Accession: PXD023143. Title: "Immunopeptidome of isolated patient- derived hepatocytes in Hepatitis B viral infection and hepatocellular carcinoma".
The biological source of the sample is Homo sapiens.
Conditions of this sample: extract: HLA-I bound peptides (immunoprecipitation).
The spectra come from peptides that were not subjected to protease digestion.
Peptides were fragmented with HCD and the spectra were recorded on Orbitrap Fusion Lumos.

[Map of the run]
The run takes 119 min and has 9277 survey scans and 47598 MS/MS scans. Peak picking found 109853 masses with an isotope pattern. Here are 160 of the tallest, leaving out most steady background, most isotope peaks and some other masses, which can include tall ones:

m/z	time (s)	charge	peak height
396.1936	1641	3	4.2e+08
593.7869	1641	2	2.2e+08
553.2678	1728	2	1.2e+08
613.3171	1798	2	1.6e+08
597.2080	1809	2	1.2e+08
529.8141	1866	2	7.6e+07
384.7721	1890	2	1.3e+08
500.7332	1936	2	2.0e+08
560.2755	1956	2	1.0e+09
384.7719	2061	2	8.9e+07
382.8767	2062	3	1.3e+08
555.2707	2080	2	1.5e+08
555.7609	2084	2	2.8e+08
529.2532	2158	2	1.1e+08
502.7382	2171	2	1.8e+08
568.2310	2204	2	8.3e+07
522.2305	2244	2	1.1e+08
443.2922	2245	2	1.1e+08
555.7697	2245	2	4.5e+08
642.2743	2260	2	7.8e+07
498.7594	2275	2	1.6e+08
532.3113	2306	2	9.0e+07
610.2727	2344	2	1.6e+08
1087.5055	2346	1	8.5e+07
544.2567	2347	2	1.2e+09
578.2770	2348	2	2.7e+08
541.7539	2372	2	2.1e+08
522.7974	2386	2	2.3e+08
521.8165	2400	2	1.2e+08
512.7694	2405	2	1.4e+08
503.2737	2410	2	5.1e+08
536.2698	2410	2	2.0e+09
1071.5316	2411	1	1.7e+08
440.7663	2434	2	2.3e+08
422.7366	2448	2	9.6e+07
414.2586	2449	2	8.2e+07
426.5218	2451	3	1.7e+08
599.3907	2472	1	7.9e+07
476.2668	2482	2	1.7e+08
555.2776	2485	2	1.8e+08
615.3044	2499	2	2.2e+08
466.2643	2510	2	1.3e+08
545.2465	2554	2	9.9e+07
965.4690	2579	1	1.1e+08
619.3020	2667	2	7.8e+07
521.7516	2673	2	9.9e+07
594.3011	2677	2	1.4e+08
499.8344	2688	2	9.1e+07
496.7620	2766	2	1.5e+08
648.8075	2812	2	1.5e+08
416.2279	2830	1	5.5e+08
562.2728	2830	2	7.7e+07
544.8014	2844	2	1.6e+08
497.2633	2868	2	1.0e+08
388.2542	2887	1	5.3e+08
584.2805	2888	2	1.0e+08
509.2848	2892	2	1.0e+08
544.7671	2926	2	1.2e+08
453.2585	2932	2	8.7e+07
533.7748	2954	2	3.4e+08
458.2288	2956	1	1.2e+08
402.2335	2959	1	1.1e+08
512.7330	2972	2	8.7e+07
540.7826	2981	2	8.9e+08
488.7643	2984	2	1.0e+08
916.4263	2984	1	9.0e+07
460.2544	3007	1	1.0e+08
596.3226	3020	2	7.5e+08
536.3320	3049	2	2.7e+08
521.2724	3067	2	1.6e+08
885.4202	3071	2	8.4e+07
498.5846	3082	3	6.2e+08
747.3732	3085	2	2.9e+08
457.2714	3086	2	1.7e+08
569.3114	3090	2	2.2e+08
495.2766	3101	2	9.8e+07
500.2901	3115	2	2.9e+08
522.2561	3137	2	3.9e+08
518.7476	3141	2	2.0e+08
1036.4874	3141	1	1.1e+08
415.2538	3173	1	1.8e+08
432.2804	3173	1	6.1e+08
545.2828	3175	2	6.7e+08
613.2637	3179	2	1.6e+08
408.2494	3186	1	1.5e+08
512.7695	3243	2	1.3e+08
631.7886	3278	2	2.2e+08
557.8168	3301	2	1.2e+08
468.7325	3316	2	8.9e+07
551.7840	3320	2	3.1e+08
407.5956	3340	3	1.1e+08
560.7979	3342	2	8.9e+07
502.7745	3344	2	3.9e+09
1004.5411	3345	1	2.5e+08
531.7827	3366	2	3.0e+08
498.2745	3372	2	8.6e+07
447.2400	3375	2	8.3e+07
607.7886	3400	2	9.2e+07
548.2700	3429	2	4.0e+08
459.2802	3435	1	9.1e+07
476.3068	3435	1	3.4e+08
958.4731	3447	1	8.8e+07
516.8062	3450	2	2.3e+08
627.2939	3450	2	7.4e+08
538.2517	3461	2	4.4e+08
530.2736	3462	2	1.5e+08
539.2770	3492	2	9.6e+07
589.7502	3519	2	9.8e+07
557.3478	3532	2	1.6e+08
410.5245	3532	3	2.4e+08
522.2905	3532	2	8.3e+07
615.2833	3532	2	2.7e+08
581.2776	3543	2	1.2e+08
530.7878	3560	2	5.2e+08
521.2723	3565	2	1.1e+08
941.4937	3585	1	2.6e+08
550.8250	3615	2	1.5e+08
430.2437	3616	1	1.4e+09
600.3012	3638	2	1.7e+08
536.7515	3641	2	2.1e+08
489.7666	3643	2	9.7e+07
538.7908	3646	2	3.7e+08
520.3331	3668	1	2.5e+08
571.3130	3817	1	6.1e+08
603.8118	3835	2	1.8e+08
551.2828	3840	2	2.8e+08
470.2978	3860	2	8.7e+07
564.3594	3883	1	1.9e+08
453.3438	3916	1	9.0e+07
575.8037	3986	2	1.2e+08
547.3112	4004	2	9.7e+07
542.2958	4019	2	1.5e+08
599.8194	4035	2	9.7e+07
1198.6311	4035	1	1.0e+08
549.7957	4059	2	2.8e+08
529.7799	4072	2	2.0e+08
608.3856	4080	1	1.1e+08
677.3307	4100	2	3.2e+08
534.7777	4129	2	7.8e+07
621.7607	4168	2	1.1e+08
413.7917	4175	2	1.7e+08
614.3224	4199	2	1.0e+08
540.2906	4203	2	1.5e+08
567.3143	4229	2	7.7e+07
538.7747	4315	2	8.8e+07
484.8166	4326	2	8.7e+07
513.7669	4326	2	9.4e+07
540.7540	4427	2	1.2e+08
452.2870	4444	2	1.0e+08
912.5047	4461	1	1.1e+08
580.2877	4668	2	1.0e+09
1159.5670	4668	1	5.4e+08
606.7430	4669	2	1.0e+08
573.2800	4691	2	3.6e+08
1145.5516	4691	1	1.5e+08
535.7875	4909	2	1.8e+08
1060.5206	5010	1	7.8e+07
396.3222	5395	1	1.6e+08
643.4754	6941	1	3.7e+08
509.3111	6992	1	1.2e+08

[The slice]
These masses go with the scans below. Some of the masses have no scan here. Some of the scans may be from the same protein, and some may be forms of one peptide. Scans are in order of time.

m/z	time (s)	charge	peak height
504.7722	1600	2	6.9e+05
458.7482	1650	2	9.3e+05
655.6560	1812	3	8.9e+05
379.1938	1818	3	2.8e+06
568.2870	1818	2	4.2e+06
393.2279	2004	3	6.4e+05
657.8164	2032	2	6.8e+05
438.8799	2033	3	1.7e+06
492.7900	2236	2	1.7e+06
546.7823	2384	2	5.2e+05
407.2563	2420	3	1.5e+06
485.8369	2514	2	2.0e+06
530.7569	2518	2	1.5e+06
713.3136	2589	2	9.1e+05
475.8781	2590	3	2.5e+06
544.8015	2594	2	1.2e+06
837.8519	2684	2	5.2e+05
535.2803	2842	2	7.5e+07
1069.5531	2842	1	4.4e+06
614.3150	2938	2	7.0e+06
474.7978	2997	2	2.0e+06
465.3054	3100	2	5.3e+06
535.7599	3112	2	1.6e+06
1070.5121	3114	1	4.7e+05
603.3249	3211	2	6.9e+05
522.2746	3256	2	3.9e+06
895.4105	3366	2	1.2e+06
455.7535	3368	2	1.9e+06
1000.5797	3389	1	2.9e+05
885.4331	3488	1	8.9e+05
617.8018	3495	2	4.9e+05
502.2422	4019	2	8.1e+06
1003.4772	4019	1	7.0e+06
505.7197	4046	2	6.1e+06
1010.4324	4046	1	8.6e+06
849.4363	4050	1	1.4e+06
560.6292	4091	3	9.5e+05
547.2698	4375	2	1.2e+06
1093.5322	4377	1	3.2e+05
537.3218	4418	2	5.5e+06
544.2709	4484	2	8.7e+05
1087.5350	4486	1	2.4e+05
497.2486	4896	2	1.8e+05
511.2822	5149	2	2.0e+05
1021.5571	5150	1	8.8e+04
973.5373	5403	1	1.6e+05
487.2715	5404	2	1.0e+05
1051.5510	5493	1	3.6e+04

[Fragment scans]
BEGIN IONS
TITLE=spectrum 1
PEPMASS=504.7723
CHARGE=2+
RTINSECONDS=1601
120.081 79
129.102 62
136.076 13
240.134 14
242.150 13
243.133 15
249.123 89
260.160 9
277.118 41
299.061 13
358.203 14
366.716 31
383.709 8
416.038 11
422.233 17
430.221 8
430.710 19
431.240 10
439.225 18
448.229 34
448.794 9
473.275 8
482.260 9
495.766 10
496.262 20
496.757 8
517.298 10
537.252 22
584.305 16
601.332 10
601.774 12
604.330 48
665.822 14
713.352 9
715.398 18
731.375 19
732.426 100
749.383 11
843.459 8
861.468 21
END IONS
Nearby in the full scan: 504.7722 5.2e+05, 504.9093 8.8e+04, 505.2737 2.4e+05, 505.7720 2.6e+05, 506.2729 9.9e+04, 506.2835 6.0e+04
Best hit: FEKSKEQL
Est. probability: 99%
Close rivals: none in contention
Protein: Apolipoprotein A-II (APOA2, P02652)
Marked peaks: {"y(2)": 260.160, "y(4)": 517.298, "y(5)": 604.330, "y(6)": 732.426, "y(6)++": 366.716, "y(7)": 861.468, "y(7)++": 431.240, "b(2)": 277.118, "b(6)": 749.383, "b(7)++": 439.225, "y(2)-H2O": 242.150, "y(2)-NH3": 243.133, "y(6)-NH3": 715.398, "y(6)-NH3++": 358.203, "y(7)-H2O": 843.459, "y(7)-H2O++": 422.233, "b(6)-H2O": 731.375, "b(7)-H2O++": 430.221, "b(7)-NH3++": 430.710, "a(2)": 249.123, "precursor-H2O++": 495.766, "precursor-NH3++": 496.262, "EKSK internal": 473.275, "immonium F": 120.081}

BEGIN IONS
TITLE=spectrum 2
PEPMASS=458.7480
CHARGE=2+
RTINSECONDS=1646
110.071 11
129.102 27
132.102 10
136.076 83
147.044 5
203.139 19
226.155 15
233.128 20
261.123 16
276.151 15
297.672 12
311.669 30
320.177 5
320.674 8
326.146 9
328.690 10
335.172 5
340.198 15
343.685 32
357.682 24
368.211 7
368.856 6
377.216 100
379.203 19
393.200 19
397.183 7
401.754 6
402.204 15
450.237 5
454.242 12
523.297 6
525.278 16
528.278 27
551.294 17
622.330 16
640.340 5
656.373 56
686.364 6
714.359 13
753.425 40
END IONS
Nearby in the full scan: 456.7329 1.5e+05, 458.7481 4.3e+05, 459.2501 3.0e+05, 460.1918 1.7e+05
Best hit: YPKSTHAL
Est. probability: 99%
Close rivals: none in contention
Protein: Acylamino-acid-releasing enzyme (APEH, P13798)
Marked peaks: {"y(1)": 132.102, "y(2)": 203.139, "y(3)": 340.198, "y(5)": 528.278, "y(6)": 656.373, "y(6)++": 328.690, "y(7)": 753.425, "y(7)++": 377.216, "b(2)": 261.123, "b(6)": 714.359, "b(6)++": 357.682, "b(7)++": 393.200, "y(6)-NH3++": 320.177, "y(7)-H2O++": 368.211, "a(2)": 233.128, "a(6)": 686.364, "precursor-NH3++": 450.237, "PK internal": 226.155, "STH internal": 326.146, "STHA internal": 397.183, "KSTH internal": 454.242, "PKSTH internal": 551.294, "PKSTHA internal": 622.330, "immonium H": 110.071, "immonium Y": 136.076}

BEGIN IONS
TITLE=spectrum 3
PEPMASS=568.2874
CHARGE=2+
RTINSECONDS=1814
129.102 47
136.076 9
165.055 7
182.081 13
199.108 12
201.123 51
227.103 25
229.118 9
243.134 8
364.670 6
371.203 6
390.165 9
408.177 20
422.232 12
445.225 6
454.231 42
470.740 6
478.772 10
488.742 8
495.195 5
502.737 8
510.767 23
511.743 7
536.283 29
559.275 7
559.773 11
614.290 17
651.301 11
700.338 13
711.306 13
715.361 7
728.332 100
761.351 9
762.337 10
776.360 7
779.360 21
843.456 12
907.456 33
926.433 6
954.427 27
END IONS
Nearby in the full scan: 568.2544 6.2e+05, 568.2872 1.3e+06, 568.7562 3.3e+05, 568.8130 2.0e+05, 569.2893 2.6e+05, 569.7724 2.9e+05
Best hit: DIKQKDM(ox)EL
Est. probability: 99%
Close rivals: none in contention
Protein: RNA polymerase II-associated protein 3 (RPAP3, Q9H6T3)
Marked peaks: {"y(3)": 408.177, "y(5)": 651.301, "y(6)": 779.360, "y(7)": 907.456, "y(7)++": 454.231, "y(8)++": 510.767, "b(2)": 229.118, "b(8)++": 502.737, "y(2)-H2O": 243.134, "y(3)-H2O": 390.165, "y(6)-CH4SO": 715.361, "y(6)-H2O": 761.351, "y(6)-NH3": 762.337, "y(7)-CH4SO": 843.456, "y(7)-CH4SO++": 422.232, "y(7)-H2O++": 445.225, "y(8)-CH4SO++": 478.772, "a(2)": 201.123, "precursor-CH4SO++": 536.283, "precursor-H2O++": 559.275, "precursor-NH3++": 559.773}
Probable co-eluting peptide: RVDENNPEY (2+, m/z 568.25): y(1) 182.081, b(3) 371.203, b(5) 614.290, b(6) 728.332, b(8) 954.427

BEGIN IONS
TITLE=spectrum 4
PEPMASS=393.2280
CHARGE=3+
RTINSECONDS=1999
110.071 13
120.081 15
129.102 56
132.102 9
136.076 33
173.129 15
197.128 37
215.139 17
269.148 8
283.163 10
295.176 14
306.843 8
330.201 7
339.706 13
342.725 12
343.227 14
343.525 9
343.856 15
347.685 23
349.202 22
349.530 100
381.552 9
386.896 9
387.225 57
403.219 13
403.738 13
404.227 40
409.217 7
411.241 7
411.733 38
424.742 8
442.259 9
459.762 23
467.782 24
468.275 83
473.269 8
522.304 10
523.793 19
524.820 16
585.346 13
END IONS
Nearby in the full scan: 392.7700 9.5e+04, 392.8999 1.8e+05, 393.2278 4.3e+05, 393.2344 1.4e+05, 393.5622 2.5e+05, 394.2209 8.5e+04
Best hit: not identified

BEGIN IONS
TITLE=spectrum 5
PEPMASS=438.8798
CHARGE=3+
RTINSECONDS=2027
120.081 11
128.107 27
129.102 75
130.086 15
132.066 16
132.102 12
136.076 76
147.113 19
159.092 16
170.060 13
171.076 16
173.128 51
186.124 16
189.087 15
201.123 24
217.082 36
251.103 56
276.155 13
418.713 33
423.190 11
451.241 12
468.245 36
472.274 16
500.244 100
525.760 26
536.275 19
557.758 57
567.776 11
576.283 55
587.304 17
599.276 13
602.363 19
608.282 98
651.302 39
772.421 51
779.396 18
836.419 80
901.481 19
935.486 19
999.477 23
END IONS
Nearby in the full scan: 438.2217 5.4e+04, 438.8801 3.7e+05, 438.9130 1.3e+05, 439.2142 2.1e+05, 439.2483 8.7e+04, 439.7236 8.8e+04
Best hit: VTDYGKDLM(ox)EK
Est. probability: 99%
Close rivals: none in contention
Protein: Apolipoprotein A-II (APOA2, P02652)
Marked peaks: {"y(1)": 147.113, "y(2)": 276.155, "y(3)": 423.190, "y(4)": 536.275, "y(5)": 651.302, "y(6)": 779.396, "y(7)": 836.419, "y(7)++": 418.713, "y(8)": 999.477, "y(8)++": 500.244, "y(9)++": 557.758, "y(10)++": 608.282, "b(2)": 201.123, "y(1)-H2O": 129.102, "y(1)-NH3": 130.086, "y(4)-CH4SO": 472.274, "y(5)-CH4SO": 587.304, "y(7)-CH4SO": 772.421, "y(8)-CH4SO": 935.486, "y(8)-CH4SO++": 468.245, "y(9)-CH4SO++": 525.760, "y(10)-CH4SO++": 576.283, "y(10)-H2O++": 599.276, "a(2)": 173.128, "GK internal": 186.124, "TD-CO internal": 189.087, "TD internal": 217.082, "immonium Y": 136.076}

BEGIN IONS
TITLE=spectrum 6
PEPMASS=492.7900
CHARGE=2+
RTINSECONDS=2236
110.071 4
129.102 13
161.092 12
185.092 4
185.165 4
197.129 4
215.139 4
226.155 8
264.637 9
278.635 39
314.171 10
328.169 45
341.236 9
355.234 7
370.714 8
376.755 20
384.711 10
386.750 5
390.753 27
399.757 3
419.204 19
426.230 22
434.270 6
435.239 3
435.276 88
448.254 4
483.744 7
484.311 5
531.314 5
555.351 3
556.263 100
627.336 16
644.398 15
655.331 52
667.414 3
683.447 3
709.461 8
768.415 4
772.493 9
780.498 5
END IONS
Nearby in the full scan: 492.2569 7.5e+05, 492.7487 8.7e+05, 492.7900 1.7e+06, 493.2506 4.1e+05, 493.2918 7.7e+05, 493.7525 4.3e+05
Best hit: DPKIKEIAA
Est. probability: 99%
Close rivals: none in contention
Protein: Aldo-keto reductase family 1 member B10 (AKR1B10, O60218) (or a close relative)
Marked peaks: {"y(2)": 161.092, "y(5)": 531.314, "y(6)": 644.398, "y(7)": 772.493, "y(7)++": 386.750, "y(8)++": 435.276, "a(2)": 185.092, "EIA internal": 314.171, "IKEI internal": 484.311, "PKIKEI internal": 709.461}

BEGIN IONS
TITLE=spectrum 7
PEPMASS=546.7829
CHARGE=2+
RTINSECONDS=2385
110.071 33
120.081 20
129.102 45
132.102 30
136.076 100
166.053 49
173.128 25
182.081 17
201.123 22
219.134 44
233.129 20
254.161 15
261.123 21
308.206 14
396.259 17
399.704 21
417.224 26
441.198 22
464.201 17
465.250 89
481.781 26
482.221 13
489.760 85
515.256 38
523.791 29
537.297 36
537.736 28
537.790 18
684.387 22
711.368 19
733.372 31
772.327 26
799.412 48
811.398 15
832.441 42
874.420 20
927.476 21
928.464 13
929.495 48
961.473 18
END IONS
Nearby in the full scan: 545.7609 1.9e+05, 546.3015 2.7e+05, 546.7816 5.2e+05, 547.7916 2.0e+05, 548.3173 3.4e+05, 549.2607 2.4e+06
Best hit: YPVKEQESI
Est. probability: 99%
Close rivals: none in contention
Protein: Solute carrier family 35 member F5 (SLC35F5, Q8WV83)
Marked peaks: {"y(1)": 132.102, "y(2)": 219.134, "y(6)": 733.372, "y(7)": 832.441, "y(8)": 929.495, "y(8)++": 465.250, "b(2)": 261.123, "y(2)-H2O": 201.123, "a(2)": 233.129, "PVKEQE internal": 711.368, "immonium Y": 136.076}

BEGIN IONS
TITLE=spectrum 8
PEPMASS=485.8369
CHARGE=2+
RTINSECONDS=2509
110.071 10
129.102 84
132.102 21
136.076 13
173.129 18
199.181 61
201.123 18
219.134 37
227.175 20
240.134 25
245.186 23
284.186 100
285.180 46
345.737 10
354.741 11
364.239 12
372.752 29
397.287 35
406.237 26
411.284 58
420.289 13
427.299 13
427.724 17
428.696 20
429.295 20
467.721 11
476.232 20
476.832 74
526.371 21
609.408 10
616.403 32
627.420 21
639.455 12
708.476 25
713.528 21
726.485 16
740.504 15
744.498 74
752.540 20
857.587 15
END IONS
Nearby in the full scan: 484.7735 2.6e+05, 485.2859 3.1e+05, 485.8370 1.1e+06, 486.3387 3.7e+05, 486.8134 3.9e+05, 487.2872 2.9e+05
Best hit: ILKAKVVTV
Est. probability: 95%
Close rivals: none in contention
Protein: Exonuclease 3'-5' domain-containing protein 2 (EXD2, Q9NVH0)
Marked peaks: {"y(2)": 219.134, "y(6)": 616.403, "y(7)": 744.498, "y(7)++": 372.752, "y(8)": 857.587, "y(8)++": 429.295, "b(2)": 227.175, "b(7)": 752.540, "b(8)++": 427.299, "y(2)-H2O": 201.123, "y(7)-H2O": 726.485, "y(7)-NH3++": 364.239, "y(8)-H2O++": 420.289, "a(2)": 199.181, "precursor-H2O++": 476.832}

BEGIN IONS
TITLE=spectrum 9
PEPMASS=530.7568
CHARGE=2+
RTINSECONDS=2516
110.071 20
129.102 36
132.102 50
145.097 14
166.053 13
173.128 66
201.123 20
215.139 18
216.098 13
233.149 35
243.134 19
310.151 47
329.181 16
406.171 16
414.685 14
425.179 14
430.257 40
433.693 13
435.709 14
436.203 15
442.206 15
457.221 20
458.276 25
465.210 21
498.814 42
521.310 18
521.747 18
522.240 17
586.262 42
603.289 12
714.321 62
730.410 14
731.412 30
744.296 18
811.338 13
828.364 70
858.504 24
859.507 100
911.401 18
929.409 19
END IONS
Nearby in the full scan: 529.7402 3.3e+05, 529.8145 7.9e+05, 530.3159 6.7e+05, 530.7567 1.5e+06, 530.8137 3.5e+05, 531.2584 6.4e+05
Best hit: TAHFEQNTL
Est. probability: 99%
Close rivals: none in contention
Protein: Zinc finger-containing ubiquitin peptidase 1 (ZUP1, Q96AP4)
Marked peaks: {"y(1)": 132.102, "y(2)": 233.149, "b(3)": 310.151, "b(4)": 457.221, "b(5)": 586.262, "b(6)": 714.321, "b(7)": 828.364, "b(7)++": 414.685, "b(8)": 929.409, "b(8)++": 465.210, "y(2)-H2O": 215.139, "y(3)-H2O": 329.181, "y(7)-H2O++": 435.709, "y(7)-NH3++": 436.203, "b(7)-NH3": 811.338, "b(7)-NH3++": 406.171, "b(8)-H2O": 911.401, "a(2)": 145.097, "precursor-H2O++": 521.747, "precursor-NH3++": 522.240, "NT internal": 216.098, "immonium H": 110.071}

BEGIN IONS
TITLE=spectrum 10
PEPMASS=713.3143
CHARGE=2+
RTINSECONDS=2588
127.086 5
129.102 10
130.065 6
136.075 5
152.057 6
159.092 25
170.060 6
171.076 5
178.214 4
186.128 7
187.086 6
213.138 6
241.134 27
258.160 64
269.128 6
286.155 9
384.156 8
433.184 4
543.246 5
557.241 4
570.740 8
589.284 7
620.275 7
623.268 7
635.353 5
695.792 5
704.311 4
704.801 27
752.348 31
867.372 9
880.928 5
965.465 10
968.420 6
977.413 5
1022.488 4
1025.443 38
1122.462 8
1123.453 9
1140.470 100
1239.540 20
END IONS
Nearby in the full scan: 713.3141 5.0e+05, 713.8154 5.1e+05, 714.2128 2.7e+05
Best hit: WVDGTDYRHNY
Est. probability: 99%
Close rivals: none in contention
Protein: Asialoglycoprotein receptor 2 (ASGR2, P07307)
Marked peaks: {"y(3)": 433.184, "y(4)": 589.284, "y(5)": 752.348, "y(6)": 867.372, "y(7)": 968.420, "y(8)": 1025.443, "y(9)": 1140.470, "y(9)++": 570.740, "y(10)": 1239.540, "y(10)++": 620.275, "b(2)": 286.155, "y(9)-H2O": 1122.462, "y(9)-NH3": 1123.453, "b(9)-NH3++": 557.241, "a(2)": 258.160, "precursor-H2O++": 704.311, "precursor-NH3++": 704.801, "immonium Y": 136.075, "immonium W": 159.092}

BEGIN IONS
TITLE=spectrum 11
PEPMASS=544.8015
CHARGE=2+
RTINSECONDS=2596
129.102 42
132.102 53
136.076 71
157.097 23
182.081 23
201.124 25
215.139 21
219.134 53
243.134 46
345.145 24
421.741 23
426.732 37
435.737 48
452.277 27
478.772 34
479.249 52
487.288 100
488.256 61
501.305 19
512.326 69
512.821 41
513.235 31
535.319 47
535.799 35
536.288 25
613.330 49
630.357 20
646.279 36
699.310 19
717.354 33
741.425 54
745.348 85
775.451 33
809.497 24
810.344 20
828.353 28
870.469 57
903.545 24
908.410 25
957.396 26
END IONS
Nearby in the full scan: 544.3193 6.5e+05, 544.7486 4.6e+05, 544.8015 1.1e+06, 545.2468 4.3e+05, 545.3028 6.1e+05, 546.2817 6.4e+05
Best hit: DLRVEKESL
Est. probability: 99%
Close rivals: none in contention
Protein: FK506-binding protein 15 (FKBP15, Q5T1M5)
Marked peaks: {"y(1)": 132.102, "y(2)": 219.134, "y(8)++": 487.288, "b(5)": 613.330, "b(6)": 741.425, "b(7)": 870.469, "b(7)++": 435.737, "b(8)++": 479.249, "y(7)-H2O++": 421.741, "y(8)-NH3++": 478.772, "b(7)-H2O++": 426.732, "a(2)": 201.124, "precursor-H2O++": 535.799, "precursor-NH3++": 536.288}

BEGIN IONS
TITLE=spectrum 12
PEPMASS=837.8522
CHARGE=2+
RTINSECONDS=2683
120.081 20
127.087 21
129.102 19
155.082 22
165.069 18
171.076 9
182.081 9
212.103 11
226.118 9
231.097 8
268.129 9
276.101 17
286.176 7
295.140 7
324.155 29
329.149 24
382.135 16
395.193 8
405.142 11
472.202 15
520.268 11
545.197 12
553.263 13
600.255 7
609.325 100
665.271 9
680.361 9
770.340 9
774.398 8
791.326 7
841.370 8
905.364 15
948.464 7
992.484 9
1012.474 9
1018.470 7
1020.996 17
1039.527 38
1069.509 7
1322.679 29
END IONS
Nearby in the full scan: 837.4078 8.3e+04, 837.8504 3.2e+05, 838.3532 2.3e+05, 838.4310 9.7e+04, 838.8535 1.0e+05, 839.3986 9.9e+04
Best hit: M(ox)QEEEKNPNTEFY
Est. probability: 99%
Close rivals: none in contention
Protein: Cytochrome P450 2A6 (CYP2A6, P11509) (or a close relative)
Marked peaks: {"y(1)": 182.081, "y(2)": 329.149, "y(6)": 770.340, "y(8)": 1012.474, "b(2)": 276.101, "b(3)": 405.142, "b(6)": 791.326, "b(7)": 905.364, "b(2)-CH4SO": 212.103, "b(7)-CH4SO": 841.370, "b(10)-H2O++": 600.255, "b(11)-NH3++": 665.271, "immonium F": 120.081}

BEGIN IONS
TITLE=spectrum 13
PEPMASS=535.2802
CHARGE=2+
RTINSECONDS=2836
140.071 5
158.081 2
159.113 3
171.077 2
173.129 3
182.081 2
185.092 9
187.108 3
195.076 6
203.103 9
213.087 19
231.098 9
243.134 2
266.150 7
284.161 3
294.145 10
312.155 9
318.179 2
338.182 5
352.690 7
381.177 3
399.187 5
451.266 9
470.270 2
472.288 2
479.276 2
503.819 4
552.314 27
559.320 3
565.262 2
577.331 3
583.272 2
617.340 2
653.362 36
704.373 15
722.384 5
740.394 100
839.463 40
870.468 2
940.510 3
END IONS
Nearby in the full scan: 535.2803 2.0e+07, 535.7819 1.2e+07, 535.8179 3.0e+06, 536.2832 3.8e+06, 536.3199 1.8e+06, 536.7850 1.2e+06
Best hit: ETVSTTLRY
Est. probability: 99%
Close rivals: none in contention
Protein: Cytochrome P450 2A6 (CYP2A6, P11509) (or a close relative)
Marked peaks: {"y(1)": 182.081, "y(2)": 338.182, "y(3)": 451.266, "y(4)": 552.314, "y(5)": 653.362, "y(6)": 740.394, "y(7)": 839.463, "y(8)": 940.510, "b(2)": 231.098, "y(5)-H2O++": 318.179, "y(6)-H2O": 722.384, "b(2)-H2O": 213.087, "b(3)-H2O": 312.155, "b(4)-H2O": 399.187, "b(8)-H2O": 870.468, "a(2)": 203.103, "VS-CO internal": 159.113, "VS internal": 187.108, "TTLR internal": 472.288}

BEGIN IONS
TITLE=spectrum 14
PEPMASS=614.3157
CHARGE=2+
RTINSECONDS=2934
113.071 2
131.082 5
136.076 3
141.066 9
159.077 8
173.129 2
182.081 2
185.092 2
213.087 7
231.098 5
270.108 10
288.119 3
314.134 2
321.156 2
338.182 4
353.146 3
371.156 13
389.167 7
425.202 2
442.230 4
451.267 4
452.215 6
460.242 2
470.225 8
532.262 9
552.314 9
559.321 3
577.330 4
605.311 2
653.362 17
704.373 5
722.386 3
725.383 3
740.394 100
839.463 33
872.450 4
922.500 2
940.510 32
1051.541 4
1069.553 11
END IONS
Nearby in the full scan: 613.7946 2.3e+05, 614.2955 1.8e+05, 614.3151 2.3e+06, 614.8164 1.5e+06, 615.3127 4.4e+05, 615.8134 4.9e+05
Against scan 13, the neutral mass is about 158.07 Da heavier. Shared peaks include that scan's y(1), y(2), y(3), y(4), y(5), y(6), y(7) and y(8). Shifted by that mass: that scan's b(2) to 389.167 (b(4) here).
Best hit: GTETVSTTLRY
Est. probability: 99%
Close rivals: none in contention
Protein: Cytochrome P450 2A6 (CYP2A6, P11509) (or a close relative)
Marked peaks: {"y(1)": 182.081, "y(2)": 338.182, "y(3)": 451.267, "y(4)": 552.314, "y(5)": 653.362, "y(6)": 740.394, "y(7)": 839.463, "y(8)": 940.510, "y(9)": 1069.553, "b(2)": 159.077, "b(3)": 288.119, "b(4)": 389.167, "y(2)-NH3": 321.156, "y(6)-H2O": 722.386, "y(8)-H2O": 922.500, "y(9)-H2O": 1051.541, "b(2)-H2O": 141.066, "b(3)-H2O": 270.108, "b(4)-H2O": 371.156, "b(5)-H2O": 470.225, "a(2)": 131.082, "precursor-H2O++": 605.311, "TE-H2O internal": 213.087, "TE internal": 231.098, "immonium Y": 136.076}

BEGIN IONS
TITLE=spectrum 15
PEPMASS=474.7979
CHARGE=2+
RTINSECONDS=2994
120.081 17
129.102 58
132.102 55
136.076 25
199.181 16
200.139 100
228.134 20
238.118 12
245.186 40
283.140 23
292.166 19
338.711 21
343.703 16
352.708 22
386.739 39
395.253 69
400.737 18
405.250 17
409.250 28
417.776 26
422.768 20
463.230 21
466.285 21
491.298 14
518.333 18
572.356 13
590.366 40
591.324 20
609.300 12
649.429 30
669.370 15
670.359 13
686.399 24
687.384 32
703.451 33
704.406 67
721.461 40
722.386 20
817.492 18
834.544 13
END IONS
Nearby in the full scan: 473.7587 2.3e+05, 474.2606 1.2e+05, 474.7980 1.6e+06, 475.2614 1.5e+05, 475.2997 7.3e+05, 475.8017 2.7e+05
Best hit: NGKYKIIL
Est. probability: 99%
Close rivals: none in contention
Protein: N-formyl peptide receptor 3 (FPR3, P25089)
Marked peaks: {"y(1)": 132.102, "y(2)": 245.186, "y(5)": 649.429, "y(7)": 834.544, "y(7)++": 417.776, "b(4)": 463.230, "b(5)": 591.324, "b(6)": 704.406, "b(6)++": 352.708, "b(7)": 817.492, "b(7)++": 409.250, "b(3)-NH3": 283.140, "b(6)-H2O": 686.399, "b(6)-NH3": 687.384, "b(6)-H2O++": 343.703, "b(7)-NH3++": 400.737, "precursor-NH3++": 466.285, "KY internal": 292.166, "YKI internal": 405.250, "YKII internal": 518.333, "immonium Y": 136.076}

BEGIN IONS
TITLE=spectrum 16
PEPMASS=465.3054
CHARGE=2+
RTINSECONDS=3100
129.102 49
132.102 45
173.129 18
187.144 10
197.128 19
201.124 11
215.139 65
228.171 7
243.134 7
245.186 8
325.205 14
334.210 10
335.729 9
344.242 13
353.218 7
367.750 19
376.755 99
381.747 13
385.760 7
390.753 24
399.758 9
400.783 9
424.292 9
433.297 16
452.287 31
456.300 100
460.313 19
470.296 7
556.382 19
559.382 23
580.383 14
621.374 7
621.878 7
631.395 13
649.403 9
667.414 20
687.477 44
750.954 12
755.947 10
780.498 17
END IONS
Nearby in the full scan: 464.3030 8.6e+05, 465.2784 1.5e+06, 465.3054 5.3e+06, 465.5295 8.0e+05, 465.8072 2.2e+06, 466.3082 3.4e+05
Best hit: EIKVKSIL
Est. probability: 99%
Close rivals: none in contention
Protein: Protein FAM114A2 (FAM114A2, Q9NRY5)
Marked peaks: {"y(1)": 132.102, "y(2)": 245.186, "y(4)": 460.313, "y(5)": 559.382, "y(6)": 687.477, "y(6)++": 344.242, "y(7)++": 400.783, "b(2)": 243.134, "b(4)": 470.296, "b(7)++": 399.758, "y(6)-NH3++": 335.729, "b(3)-H2O": 353.218, "b(4)-H2O": 452.287, "b(5)-H2O": 580.383, "b(6)-H2O": 667.414, "b(6)-H2O++": 334.210, "b(7)-H2O": 780.498, "b(7)-H2O++": 390.753, "a(2)": 215.139, "precursor-H2O++": 456.300, "SI-CO internal": 173.129, "SI internal": 201.124, "KV internal": 228.171}

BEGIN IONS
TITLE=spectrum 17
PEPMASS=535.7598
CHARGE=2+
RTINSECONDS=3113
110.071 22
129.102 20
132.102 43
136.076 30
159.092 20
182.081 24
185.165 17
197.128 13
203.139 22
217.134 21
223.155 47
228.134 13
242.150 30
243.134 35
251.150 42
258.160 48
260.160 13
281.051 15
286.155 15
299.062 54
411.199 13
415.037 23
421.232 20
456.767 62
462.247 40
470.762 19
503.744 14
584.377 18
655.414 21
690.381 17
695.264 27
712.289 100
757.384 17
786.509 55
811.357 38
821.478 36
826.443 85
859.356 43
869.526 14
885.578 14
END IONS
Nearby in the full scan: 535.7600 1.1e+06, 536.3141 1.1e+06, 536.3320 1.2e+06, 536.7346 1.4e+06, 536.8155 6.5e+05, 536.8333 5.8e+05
Best hit: NPAQDGEVQL
Est. probability: 90%
Close rivals: none in contention
Protein: TP53-binding protein 1 (TP53BP1, Q12888)
Marked peaks: {"y(1)": 132.102, "y(2)": 260.160, "b(4)": 411.199, "b(7)": 712.289, "b(8)": 811.357, "y(2)-H2O": 242.150, "y(2)-NH3": 243.134, "b(7)-NH3": 695.264}

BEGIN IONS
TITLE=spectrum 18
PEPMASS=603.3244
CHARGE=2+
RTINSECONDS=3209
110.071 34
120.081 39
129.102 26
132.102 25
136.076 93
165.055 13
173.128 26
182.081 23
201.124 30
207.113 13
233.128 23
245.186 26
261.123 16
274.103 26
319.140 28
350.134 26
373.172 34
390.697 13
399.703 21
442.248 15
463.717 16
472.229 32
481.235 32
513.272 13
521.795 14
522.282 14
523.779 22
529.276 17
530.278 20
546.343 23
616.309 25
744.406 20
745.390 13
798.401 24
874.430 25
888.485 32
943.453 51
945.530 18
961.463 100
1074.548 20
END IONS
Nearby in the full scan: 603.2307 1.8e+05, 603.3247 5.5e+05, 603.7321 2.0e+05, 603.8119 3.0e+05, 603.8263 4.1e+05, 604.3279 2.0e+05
Against scan 7, this peptide measures about 113.08 Da heavier. Recurring here: scan 7's b(2) and y(1). Moved by the same mass, divided by the ion's charge: that scan's y(7) to 945.530 (y(8) here), y(8)++ to 521.795 (y(9)++ here).
Best hit: YPVKEQESIL
Est. probability: 99%
Close rivals: none in contention
Protein: Solute carrier family 35 member F5 (SLC35F5, Q8WV83)
Marked peaks: {"y(1)": 132.102, "y(2)": 245.186, "y(8)": 945.530, "y(9)++": 521.795, "b(2)": 261.123, "b(6)": 745.390, "b(7)": 874.430, "b(8)": 961.463, "b(8)++": 481.235, "b(9)": 1074.548, "b(8)-H2O": 943.453, "b(8)-H2O++": 472.229, "a(2)": 233.128, "SI-CO internal": 173.128, "SI internal": 201.124, "immonium Y": 136.076}

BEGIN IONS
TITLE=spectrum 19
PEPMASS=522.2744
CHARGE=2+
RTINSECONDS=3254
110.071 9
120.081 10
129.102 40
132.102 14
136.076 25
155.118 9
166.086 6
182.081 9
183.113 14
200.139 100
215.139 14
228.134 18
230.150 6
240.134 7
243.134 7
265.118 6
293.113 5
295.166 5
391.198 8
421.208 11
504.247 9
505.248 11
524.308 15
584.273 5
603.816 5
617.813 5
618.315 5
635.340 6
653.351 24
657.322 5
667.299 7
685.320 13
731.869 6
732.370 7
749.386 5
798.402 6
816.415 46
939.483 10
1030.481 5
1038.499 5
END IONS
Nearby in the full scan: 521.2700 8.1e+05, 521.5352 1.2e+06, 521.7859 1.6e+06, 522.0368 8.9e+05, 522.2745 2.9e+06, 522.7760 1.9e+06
Best hit: NLYEKTYL
Est. probability: 99%
Close rivals: none in contention
Protein: Apolipoprotein C-II (APOC2, P02655)
Marked peaks: {"y(1)": 132.102, "y(2)": 295.166, "y(4)": 524.308, "y(5)": 653.351, "y(6)": 816.415, "b(2)": 228.134, "b(3)": 391.198, "b(6)": 749.386, "y(5)-H2O": 635.340, "y(6)-H2O": 798.402, "a(2)": 200.139, "KT internal": 230.150, "TY internal": 265.118, "YE internal": 293.113, "YEK internal": 421.208, "immonium Y": 136.076}

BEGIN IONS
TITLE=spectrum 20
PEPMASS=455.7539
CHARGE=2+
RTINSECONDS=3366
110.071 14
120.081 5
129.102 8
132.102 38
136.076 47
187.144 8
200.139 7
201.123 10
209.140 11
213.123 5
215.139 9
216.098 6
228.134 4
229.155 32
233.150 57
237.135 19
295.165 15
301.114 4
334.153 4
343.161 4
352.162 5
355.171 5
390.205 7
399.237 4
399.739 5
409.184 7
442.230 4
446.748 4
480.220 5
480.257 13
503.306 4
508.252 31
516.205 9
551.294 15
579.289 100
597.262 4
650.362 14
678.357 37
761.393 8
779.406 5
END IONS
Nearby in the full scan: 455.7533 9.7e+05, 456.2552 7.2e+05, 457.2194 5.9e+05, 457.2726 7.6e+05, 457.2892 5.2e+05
Best hit: HVDGVAVTL
Est. probability: 99%
Close rivals: none in contention
Protein: Tyrosine-protein kinase JAK3 (JAK3, P52333)
Marked peaks: {"y(1)": 132.102, "y(2)": 233.150, "b(2)": 237.135, "b(3)": 352.162, "b(4)": 409.184, "b(5)": 508.252, "b(6)": 579.289, "b(7)": 678.357, "b(8)": 779.406, "b(8)++": 390.205, "y(2)-H2O": 215.139, "b(3)-H2O": 334.153, "b(8)-H2O": 761.393, "a(2)": 209.140, "a(5)": 480.257, "a(6)": 551.294, "a(7)": 650.362, "precursor-H2O++": 446.748, "VT internal": 201.123, "GVA internal": 228.134, "DGVA internal": 343.161, "immonium H": 110.071}

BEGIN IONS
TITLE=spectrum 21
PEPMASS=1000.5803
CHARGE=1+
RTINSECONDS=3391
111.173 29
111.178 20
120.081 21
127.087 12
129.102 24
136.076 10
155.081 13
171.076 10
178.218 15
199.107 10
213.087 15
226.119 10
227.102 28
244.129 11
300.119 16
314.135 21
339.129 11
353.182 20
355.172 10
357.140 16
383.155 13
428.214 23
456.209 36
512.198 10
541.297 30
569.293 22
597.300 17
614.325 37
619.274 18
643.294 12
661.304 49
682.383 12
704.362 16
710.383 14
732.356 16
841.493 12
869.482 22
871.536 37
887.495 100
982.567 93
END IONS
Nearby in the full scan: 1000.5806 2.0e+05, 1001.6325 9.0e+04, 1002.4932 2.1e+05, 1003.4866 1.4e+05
Best hit: ELQSRLAAL
Est. probability: 90%
Close rivals: none in contention
Protein: Trafficking protein particle complex subunit 5 (TRAPPC5, Q8IUR0)
Marked peaks: {"y(8)": 871.536, "b(5)": 614.325, "b(8)": 869.482, "b(5)-NH3": 597.300, "b(6)-NH3": 710.383, "a(8)": 841.493, "precursor-H2O": 982.567}

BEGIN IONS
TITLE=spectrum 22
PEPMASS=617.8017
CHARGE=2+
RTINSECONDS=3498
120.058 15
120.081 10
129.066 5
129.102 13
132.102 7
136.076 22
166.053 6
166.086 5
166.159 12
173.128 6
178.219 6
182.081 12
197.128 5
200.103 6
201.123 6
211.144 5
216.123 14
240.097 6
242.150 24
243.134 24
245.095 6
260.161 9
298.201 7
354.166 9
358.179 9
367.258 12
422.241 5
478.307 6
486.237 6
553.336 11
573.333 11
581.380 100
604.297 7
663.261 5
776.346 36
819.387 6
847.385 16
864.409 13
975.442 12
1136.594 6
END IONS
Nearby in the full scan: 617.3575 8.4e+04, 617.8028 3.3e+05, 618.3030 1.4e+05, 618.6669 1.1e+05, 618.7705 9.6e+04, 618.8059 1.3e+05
Best hit: LPYTEGDAQQL
Est. probability: 99%
Close rivals: none in contention
Protein: Rap1 GTPase-activating protein 1 (RAP1GAP, P47736)
Marked peaks: {"y(1)": 132.102, "y(2)": 260.161, "b(2)": 211.144, "b(5)": 604.297, "b(7)": 776.346, "b(8)": 847.385, "b(9)": 975.442, "y(2)-H2O": 242.150, "y(2)-NH3": 243.134, "a(8)": 819.387, "PYTEGD internal": 663.261, "immonium Y": 136.076}

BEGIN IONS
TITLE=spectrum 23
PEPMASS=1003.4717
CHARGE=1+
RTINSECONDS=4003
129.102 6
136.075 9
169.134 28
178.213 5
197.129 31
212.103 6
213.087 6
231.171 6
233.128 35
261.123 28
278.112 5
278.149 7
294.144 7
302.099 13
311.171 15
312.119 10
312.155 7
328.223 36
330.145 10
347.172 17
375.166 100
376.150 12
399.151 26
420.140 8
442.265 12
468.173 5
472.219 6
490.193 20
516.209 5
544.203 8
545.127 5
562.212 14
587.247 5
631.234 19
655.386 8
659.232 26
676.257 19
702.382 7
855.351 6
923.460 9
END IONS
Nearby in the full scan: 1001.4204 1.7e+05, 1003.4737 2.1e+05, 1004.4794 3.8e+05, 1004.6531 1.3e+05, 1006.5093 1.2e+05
Best hit: DADPYNPVL
Est. probability: 99%
Close rivals: none in contention
Protein: RNA polymerase II-associated protein 3 (RPAP3, Q9H6T3)
Marked peaks: {"y(2)": 231.171, "y(3)": 328.223, "y(4)": 442.265, "y(6)": 702.382, "b(3)": 302.099, "b(4)": 399.151, "b(5)": 562.212, "b(6)": 676.257, "b(5)-H2O": 544.203, "b(6)-NH3": 659.232, "b(8)-NH3": 855.351, "NPV internal": 311.171, "PYN internal": 375.166, "DPY internal": 376.150, "PYNP internal": 472.219, "DPYN internal": 490.193, "immonium Y": 136.075}

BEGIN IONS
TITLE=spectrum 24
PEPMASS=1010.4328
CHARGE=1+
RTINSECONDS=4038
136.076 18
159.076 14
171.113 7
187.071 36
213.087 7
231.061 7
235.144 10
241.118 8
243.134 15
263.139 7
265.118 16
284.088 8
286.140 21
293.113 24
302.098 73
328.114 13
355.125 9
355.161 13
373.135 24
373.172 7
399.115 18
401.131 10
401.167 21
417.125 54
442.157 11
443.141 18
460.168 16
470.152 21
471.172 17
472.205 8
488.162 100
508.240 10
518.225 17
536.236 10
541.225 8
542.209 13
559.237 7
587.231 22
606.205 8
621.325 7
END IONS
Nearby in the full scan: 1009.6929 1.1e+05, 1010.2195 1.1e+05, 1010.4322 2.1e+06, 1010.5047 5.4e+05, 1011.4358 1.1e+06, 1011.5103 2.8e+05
Best hit: DADDAVYEL
Est. probability: 99%
Close rivals: none in contention
Protein: Serine/arginine-rich splicing factor 6 (SRSF6, Q13247) (or a close relative)
Marked peaks: {"b(2)": 187.071, "b(3)": 302.098, "b(4)": 417.125, "b(5)": 488.162, "b(6)": 587.231, "y(2)-H2O": 243.134, "b(4)-H2O": 399.115, "b(5)-H2O": 470.152, "a(2)": 159.076, "a(5)": 460.168, "a(6)": 559.237, "AV internal": 171.113, "DD internal": 231.061, "VY-CO internal": 235.144, "VY internal": 263.139, "YE-CO internal": 265.118, "DAV internal": 286.140, "YE internal": 293.113, "ADDA internal": 373.135, "DDAV internal": 401.167, "immonium Y": 136.076}

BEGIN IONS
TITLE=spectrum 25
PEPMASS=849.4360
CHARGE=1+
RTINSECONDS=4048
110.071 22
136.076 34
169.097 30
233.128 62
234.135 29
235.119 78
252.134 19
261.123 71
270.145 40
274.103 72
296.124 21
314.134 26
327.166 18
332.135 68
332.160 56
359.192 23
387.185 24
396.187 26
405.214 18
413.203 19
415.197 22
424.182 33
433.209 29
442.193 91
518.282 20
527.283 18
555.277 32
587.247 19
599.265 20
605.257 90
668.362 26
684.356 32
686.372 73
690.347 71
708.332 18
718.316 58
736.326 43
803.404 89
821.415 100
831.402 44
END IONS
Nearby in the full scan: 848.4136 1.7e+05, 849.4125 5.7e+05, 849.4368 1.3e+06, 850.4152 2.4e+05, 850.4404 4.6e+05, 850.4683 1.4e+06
Best hit: YPATGDLL
Est. probability: 99%
Close rivals: none in contention
Protein: Laminin subunit beta-2 (LAMB2, P55268) (or a close relative)
Marked peaks: {"y(5)": 518.282, "y(7)": 686.372, "b(2)": 261.123, "b(3)": 332.160, "b(4)": 433.209, "b(6)": 605.257, "y(7)-H2O": 668.362, "b(4)-H2O": 415.197, "b(6)-H2O": 587.247, "a(2)": 233.128, "a(4)": 405.214, "PAT-H2O internal": 252.134, "PAT internal": 270.145, "TGD internal": 274.103, "PATG internal": 327.166, "TGDL internal": 387.185, "PATGD internal": 442.193, "PATGDL internal": 555.277, "immonium Y": 136.076}

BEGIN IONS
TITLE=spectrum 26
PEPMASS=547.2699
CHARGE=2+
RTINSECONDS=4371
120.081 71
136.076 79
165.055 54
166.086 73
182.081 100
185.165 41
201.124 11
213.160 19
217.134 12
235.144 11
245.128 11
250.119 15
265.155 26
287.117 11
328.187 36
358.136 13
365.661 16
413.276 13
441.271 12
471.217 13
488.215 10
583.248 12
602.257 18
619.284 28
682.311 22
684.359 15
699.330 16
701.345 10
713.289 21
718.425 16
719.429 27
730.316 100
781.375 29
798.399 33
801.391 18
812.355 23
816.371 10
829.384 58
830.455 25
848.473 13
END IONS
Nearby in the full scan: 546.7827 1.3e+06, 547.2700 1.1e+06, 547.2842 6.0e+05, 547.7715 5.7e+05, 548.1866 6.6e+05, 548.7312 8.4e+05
Best hit: FPNENQVVF
Est. probability: 99%
Close rivals: none in contention
Protein: Endoplasmic reticulum resident protein 44 (ERP44, Q9BS26)
Marked peaks: {"y(1)": 166.086, "y(2)": 265.155, "b(2)": 245.128, "b(4)": 488.215, "b(5)": 602.257, "b(6)": 730.316, "b(7)": 829.384, "b(6)-NH3": 713.289, "b(7)-NH3": 812.355, "a(2)": 217.134, "a(7)": 801.391, "NEN internal": 358.136, "ENQV internal": 471.217, "PNENQ internal": 583.248, "PNENQV internal": 682.311, "immonium F": 120.081}

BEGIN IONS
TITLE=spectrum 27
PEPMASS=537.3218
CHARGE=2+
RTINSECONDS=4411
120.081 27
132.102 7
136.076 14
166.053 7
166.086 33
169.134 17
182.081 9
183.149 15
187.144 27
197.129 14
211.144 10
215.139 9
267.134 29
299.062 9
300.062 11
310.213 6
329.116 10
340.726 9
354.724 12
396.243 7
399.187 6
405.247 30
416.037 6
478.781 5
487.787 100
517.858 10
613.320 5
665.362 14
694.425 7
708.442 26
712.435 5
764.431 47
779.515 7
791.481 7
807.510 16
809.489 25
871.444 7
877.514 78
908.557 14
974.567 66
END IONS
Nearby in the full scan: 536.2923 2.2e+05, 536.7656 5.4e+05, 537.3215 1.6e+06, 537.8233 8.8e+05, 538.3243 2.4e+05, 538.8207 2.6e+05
Best hit: VPLVREITF
Est. probability: 99%
Close rivals: none in contention
Protein: Endoplasmic reticulum resident protein 44 (ERP44, Q9BS26)
Marked peaks: {"y(1)": 166.086, "y(2)": 267.134, "y(5)": 665.362, "y(6)": 764.431, "y(7)": 877.514, "y(8)": 974.567, "y(8)++": 487.787, "b(2)": 197.129, "b(3)": 310.213, "b(6)": 694.425, "b(7)": 807.510, "b(8)": 908.557, "y(8)-H2O++": 478.781, "a(2)": 169.134, "a(7)": 779.515, "PL-CO internal": 183.149, "IT-CO internal": 187.144, "PL internal": 211.144, "IT internal": 215.139, "PLVREI internal": 708.442, "immonium F": 120.081}

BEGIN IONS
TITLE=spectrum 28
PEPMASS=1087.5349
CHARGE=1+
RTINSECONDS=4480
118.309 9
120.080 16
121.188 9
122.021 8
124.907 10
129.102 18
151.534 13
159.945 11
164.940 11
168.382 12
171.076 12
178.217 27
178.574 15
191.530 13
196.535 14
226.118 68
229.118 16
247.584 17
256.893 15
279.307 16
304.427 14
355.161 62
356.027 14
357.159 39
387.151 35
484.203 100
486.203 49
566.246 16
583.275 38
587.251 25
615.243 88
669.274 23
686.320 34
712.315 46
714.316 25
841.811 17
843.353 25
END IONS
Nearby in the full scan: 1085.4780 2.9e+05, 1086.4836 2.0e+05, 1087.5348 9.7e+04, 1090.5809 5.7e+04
Best hit: MPQEEVELL
Est. probability: 98%
Close rivals: none in contention
Protein: Bromodomain-containing protein 3 (BRD3, Q15059)
Marked peaks: {"b(3)": 357.159, "b(4)": 486.203, "b(5)": 615.243, "b(6)": 714.316, "b(7)": 843.353, "a(5)": 587.251, "a(6)": 686.320, "PQE internal": 355.161, "QEE internal": 387.151, "PQEE internal": 484.203, "PQEEV internal": 583.275, "PQEEVE internal": 712.315}

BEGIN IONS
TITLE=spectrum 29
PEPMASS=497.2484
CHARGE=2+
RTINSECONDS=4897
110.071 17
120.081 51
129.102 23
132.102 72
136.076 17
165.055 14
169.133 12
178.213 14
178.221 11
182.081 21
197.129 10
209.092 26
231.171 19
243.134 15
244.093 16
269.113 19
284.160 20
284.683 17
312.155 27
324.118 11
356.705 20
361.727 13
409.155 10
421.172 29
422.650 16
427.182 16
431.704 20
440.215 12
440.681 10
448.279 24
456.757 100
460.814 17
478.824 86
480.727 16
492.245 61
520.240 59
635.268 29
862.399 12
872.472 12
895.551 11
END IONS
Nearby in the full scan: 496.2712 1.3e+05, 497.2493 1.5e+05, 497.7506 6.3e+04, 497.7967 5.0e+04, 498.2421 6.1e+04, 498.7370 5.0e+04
Best hit: (pyro)-QPDPVDQVL
Est. probability: 99%
Close rivals: none in contention
Protein: Membrane-associated guanylate kinase, WW and PDZ domain-containing protein 3 (MAGI3, Q5TCQ9)
Marked peaks: {"y(1)": 132.102, "y(2)": 231.171, "b(2)": 209.092, "b(3)": 324.118, "b(4)": 421.172, "b(5)": 520.240, "b(6)": 635.268, "b(8)": 862.399, "a(5)": 492.245, "DPV internal": 312.155, "DPVD internal": 427.182, "PVDQ internal": 440.215}

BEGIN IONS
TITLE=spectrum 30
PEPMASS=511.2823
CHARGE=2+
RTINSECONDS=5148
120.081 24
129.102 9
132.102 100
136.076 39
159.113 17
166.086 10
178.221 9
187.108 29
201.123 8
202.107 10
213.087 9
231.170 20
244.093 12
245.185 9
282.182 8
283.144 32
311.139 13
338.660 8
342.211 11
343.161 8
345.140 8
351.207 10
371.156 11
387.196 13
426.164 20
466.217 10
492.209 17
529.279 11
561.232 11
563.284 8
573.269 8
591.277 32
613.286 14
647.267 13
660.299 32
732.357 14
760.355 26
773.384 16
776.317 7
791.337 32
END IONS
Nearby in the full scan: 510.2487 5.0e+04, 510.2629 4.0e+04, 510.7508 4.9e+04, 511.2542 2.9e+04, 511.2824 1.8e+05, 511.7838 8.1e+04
Best hit: FTDQVLSVL
Est. probability: 90%
Close rivals: none in contention
Protein: Apolipoprotein C-II (APOC2, P02655)
Marked peaks: {"y(1)": 132.102, "y(2)": 231.170, "b(4)": 492.209, "b(5)": 591.277, "b(5)-H2O": 573.269, "b(7)-H2O": 773.384, "a(5)": 563.284, "DQV internal": 343.161, "TDQ internal": 345.140, "immonium F": 120.081}

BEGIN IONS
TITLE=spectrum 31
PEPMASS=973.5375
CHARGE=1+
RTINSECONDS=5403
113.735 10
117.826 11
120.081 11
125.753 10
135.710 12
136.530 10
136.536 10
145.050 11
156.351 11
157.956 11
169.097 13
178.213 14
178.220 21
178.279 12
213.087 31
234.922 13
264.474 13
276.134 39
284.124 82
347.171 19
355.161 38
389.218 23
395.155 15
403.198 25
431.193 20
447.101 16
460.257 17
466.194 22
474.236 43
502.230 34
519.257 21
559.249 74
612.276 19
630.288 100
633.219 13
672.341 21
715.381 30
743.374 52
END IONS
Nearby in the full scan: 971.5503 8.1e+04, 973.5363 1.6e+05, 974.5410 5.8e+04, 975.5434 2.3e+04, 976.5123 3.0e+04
Best hit: APDAFQIVL
Est. probability: 98%
Close rivals: none in contention
Protein: Cilia- and flagella-associated protein 46 (CFAP46, Q8IYW2)
Marked peaks: {"b(2)": 169.097, "b(3)": 284.124, "b(4)": 355.161, "b(5)": 502.230, "b(6)": 630.288, "b(7)": 743.374, "b(6)-H2O": 612.276, "a(5)": 474.236, "a(7)": 715.381, "AFQ internal": 347.171, "FQI internal": 389.218, "PDAF internal": 431.193, "AFQI internal": 460.257, "PDAFQ internal": 559.249, "immonium F": 120.081}

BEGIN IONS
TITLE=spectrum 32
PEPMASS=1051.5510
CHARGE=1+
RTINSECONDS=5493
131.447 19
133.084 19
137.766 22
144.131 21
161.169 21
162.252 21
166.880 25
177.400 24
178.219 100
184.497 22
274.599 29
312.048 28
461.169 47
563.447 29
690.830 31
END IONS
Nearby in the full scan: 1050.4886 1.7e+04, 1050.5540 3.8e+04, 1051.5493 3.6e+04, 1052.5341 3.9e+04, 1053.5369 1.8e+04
Best hit: PTDM(ox)LALKF
Est. probability: 35%
Close rivals: none of these, probability 65%
Protein: Tetratricopeptide repeat protein 38 (TTC38, Q5R3I4), if the peptide is right
Marked peaks: {"b(4)": 461.169}

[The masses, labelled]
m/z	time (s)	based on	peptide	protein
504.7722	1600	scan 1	FEKSKEQL	APOA2
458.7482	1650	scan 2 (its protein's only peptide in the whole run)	YPKSTHAL	APEH (rests on one peptide)
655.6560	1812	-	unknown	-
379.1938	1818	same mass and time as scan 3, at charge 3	DIKQKDM(ox)EL	RPAP3
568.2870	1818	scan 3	DIKQKDM(ox)EL	RPAP3
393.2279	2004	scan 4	unknown	-
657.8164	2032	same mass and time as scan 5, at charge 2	VTDYGKDLM(ox)EK	APOA2
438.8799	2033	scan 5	VTDYGKDLM(ox)EK	APOA2
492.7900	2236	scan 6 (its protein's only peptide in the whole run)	DPKIKEIAA	AKR1B10 (or a close relative) (rests on one peptide)
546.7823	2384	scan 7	YPVKEQESI	SLC35F5
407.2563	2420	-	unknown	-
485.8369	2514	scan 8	ILKAKVVTV	EXD2
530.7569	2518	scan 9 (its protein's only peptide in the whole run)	TAHFEQNTL	ZUP1 (rests on one peptide)
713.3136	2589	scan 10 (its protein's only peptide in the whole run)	WVDGTDYRHNY	ASGR2 (rests on one peptide)
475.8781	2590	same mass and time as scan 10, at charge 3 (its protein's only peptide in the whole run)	WVDGTDYRHNY	ASGR2 (rests on one peptide)
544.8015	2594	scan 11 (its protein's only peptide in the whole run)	DLRVEKESL	FKBP15 (rests on one peptide)
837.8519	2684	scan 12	M(ox)QEEEKNPNTEFY	CYP2A6 (or a close relative)
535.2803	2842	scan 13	ETVSTTLRY	CYP2A6 (or a close relative)
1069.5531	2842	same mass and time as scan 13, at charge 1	ETVSTTLRY	CYP2A6 (or a close relative)
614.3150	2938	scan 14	GTETVSTTLRY	CYP2A6 (or a close relative)
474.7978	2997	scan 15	NGKYKIIL	FPR3
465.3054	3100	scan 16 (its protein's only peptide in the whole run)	EIKVKSIL	FAM114A2 (rests on one peptide)
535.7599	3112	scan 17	NPAQDGEVQL	TP53BP1
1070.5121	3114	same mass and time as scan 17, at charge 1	NPAQDGEVQL	TP53BP1
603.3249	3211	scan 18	YPVKEQESIL	SLC35F5
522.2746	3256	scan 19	NLYEKTYL	APOC2
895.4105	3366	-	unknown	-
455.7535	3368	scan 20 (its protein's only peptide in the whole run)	HVDGVAVTL	JAK3 (rests on one peptide)
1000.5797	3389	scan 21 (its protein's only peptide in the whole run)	ELQSRLAAL	TRAPPC5 (rests on one peptide)
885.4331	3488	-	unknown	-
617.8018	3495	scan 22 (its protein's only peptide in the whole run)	LPYTEGDAQQL	RAP1GAP (rests on one peptide)
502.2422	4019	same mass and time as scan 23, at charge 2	DADPYNPVL	RPAP3
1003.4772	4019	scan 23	DADPYNPVL	RPAP3
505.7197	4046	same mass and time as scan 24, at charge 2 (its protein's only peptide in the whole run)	DADDAVYEL	SRSF6 (or a close relative) (rests on one peptide)
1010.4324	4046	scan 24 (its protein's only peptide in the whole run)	DADDAVYEL	SRSF6 (or a close relative) (rests on one peptide)
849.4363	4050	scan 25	YPATGDLL	LAMB2 (or a close relative)
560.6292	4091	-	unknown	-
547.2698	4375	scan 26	FPNENQVVF	ERP44
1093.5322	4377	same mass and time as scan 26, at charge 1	FPNENQVVF	ERP44
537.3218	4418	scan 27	VPLVREITF	ERP44
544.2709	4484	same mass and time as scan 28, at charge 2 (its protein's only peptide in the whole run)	MPQEEVELL	BRD3 (rests on one peptide)
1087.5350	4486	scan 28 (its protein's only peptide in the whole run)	MPQEEVELL	BRD3 (rests on one peptide)
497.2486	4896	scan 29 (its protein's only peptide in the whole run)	(pyro)-QPDPVDQVL	MAGI3 (rests on one peptide)
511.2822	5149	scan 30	FTDQVLSVL	APOC2
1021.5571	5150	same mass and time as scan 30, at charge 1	FTDQVLSVL	APOC2
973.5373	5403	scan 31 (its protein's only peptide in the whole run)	APDAFQIVL	CFAP46 (rests on one peptide)
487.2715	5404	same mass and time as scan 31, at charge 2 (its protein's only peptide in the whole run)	APDAFQIVL	CFAP46 (rests on one peptide)
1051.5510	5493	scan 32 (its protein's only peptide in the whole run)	PTDM(ox)LALKF (only a guess)	TTC38, if the peptide is right (rests on one peptide)

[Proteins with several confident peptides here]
- Scans 1 and 5: 2 peptides of Apolipoprotein A-II (APOA2, P02652). These scans cover residues 41-51 and 65-72 of its 100 residues.
- Scans 3 and 23: 2 peptides of RNA polymerase II-associated protein 3 (RPAP3, Q9H6T3). These scans cover residues 34-42 and 161-169 of its 665 residues.
- Scans 7 and 18: 2 peptides of Solute carrier family 35 member F5 (SLC35F5, Q8WV83). These scans cover residues 220-229 of its 523 residues.
- Scans 12, 13 and 14: 3 peptides of Cytochrome P450 2A6 (CYP2A6, P11509). These scans cover residues 275-287 and 302-312 of its 494 residues. Each could also come from a close relative.
- Scans 19 and 30: 2 peptides of Apolipoprotein C-II (APOC2, P02655). These scans cover residues 57-64 and 89-97 of its 101 residues.
- Scans 26 and 27: 2 peptides of Endoplasmic reticulum resident protein 44 (ERP44, Q9BS26). These scans cover residues 79-87 and 242-250 of its 406 residues.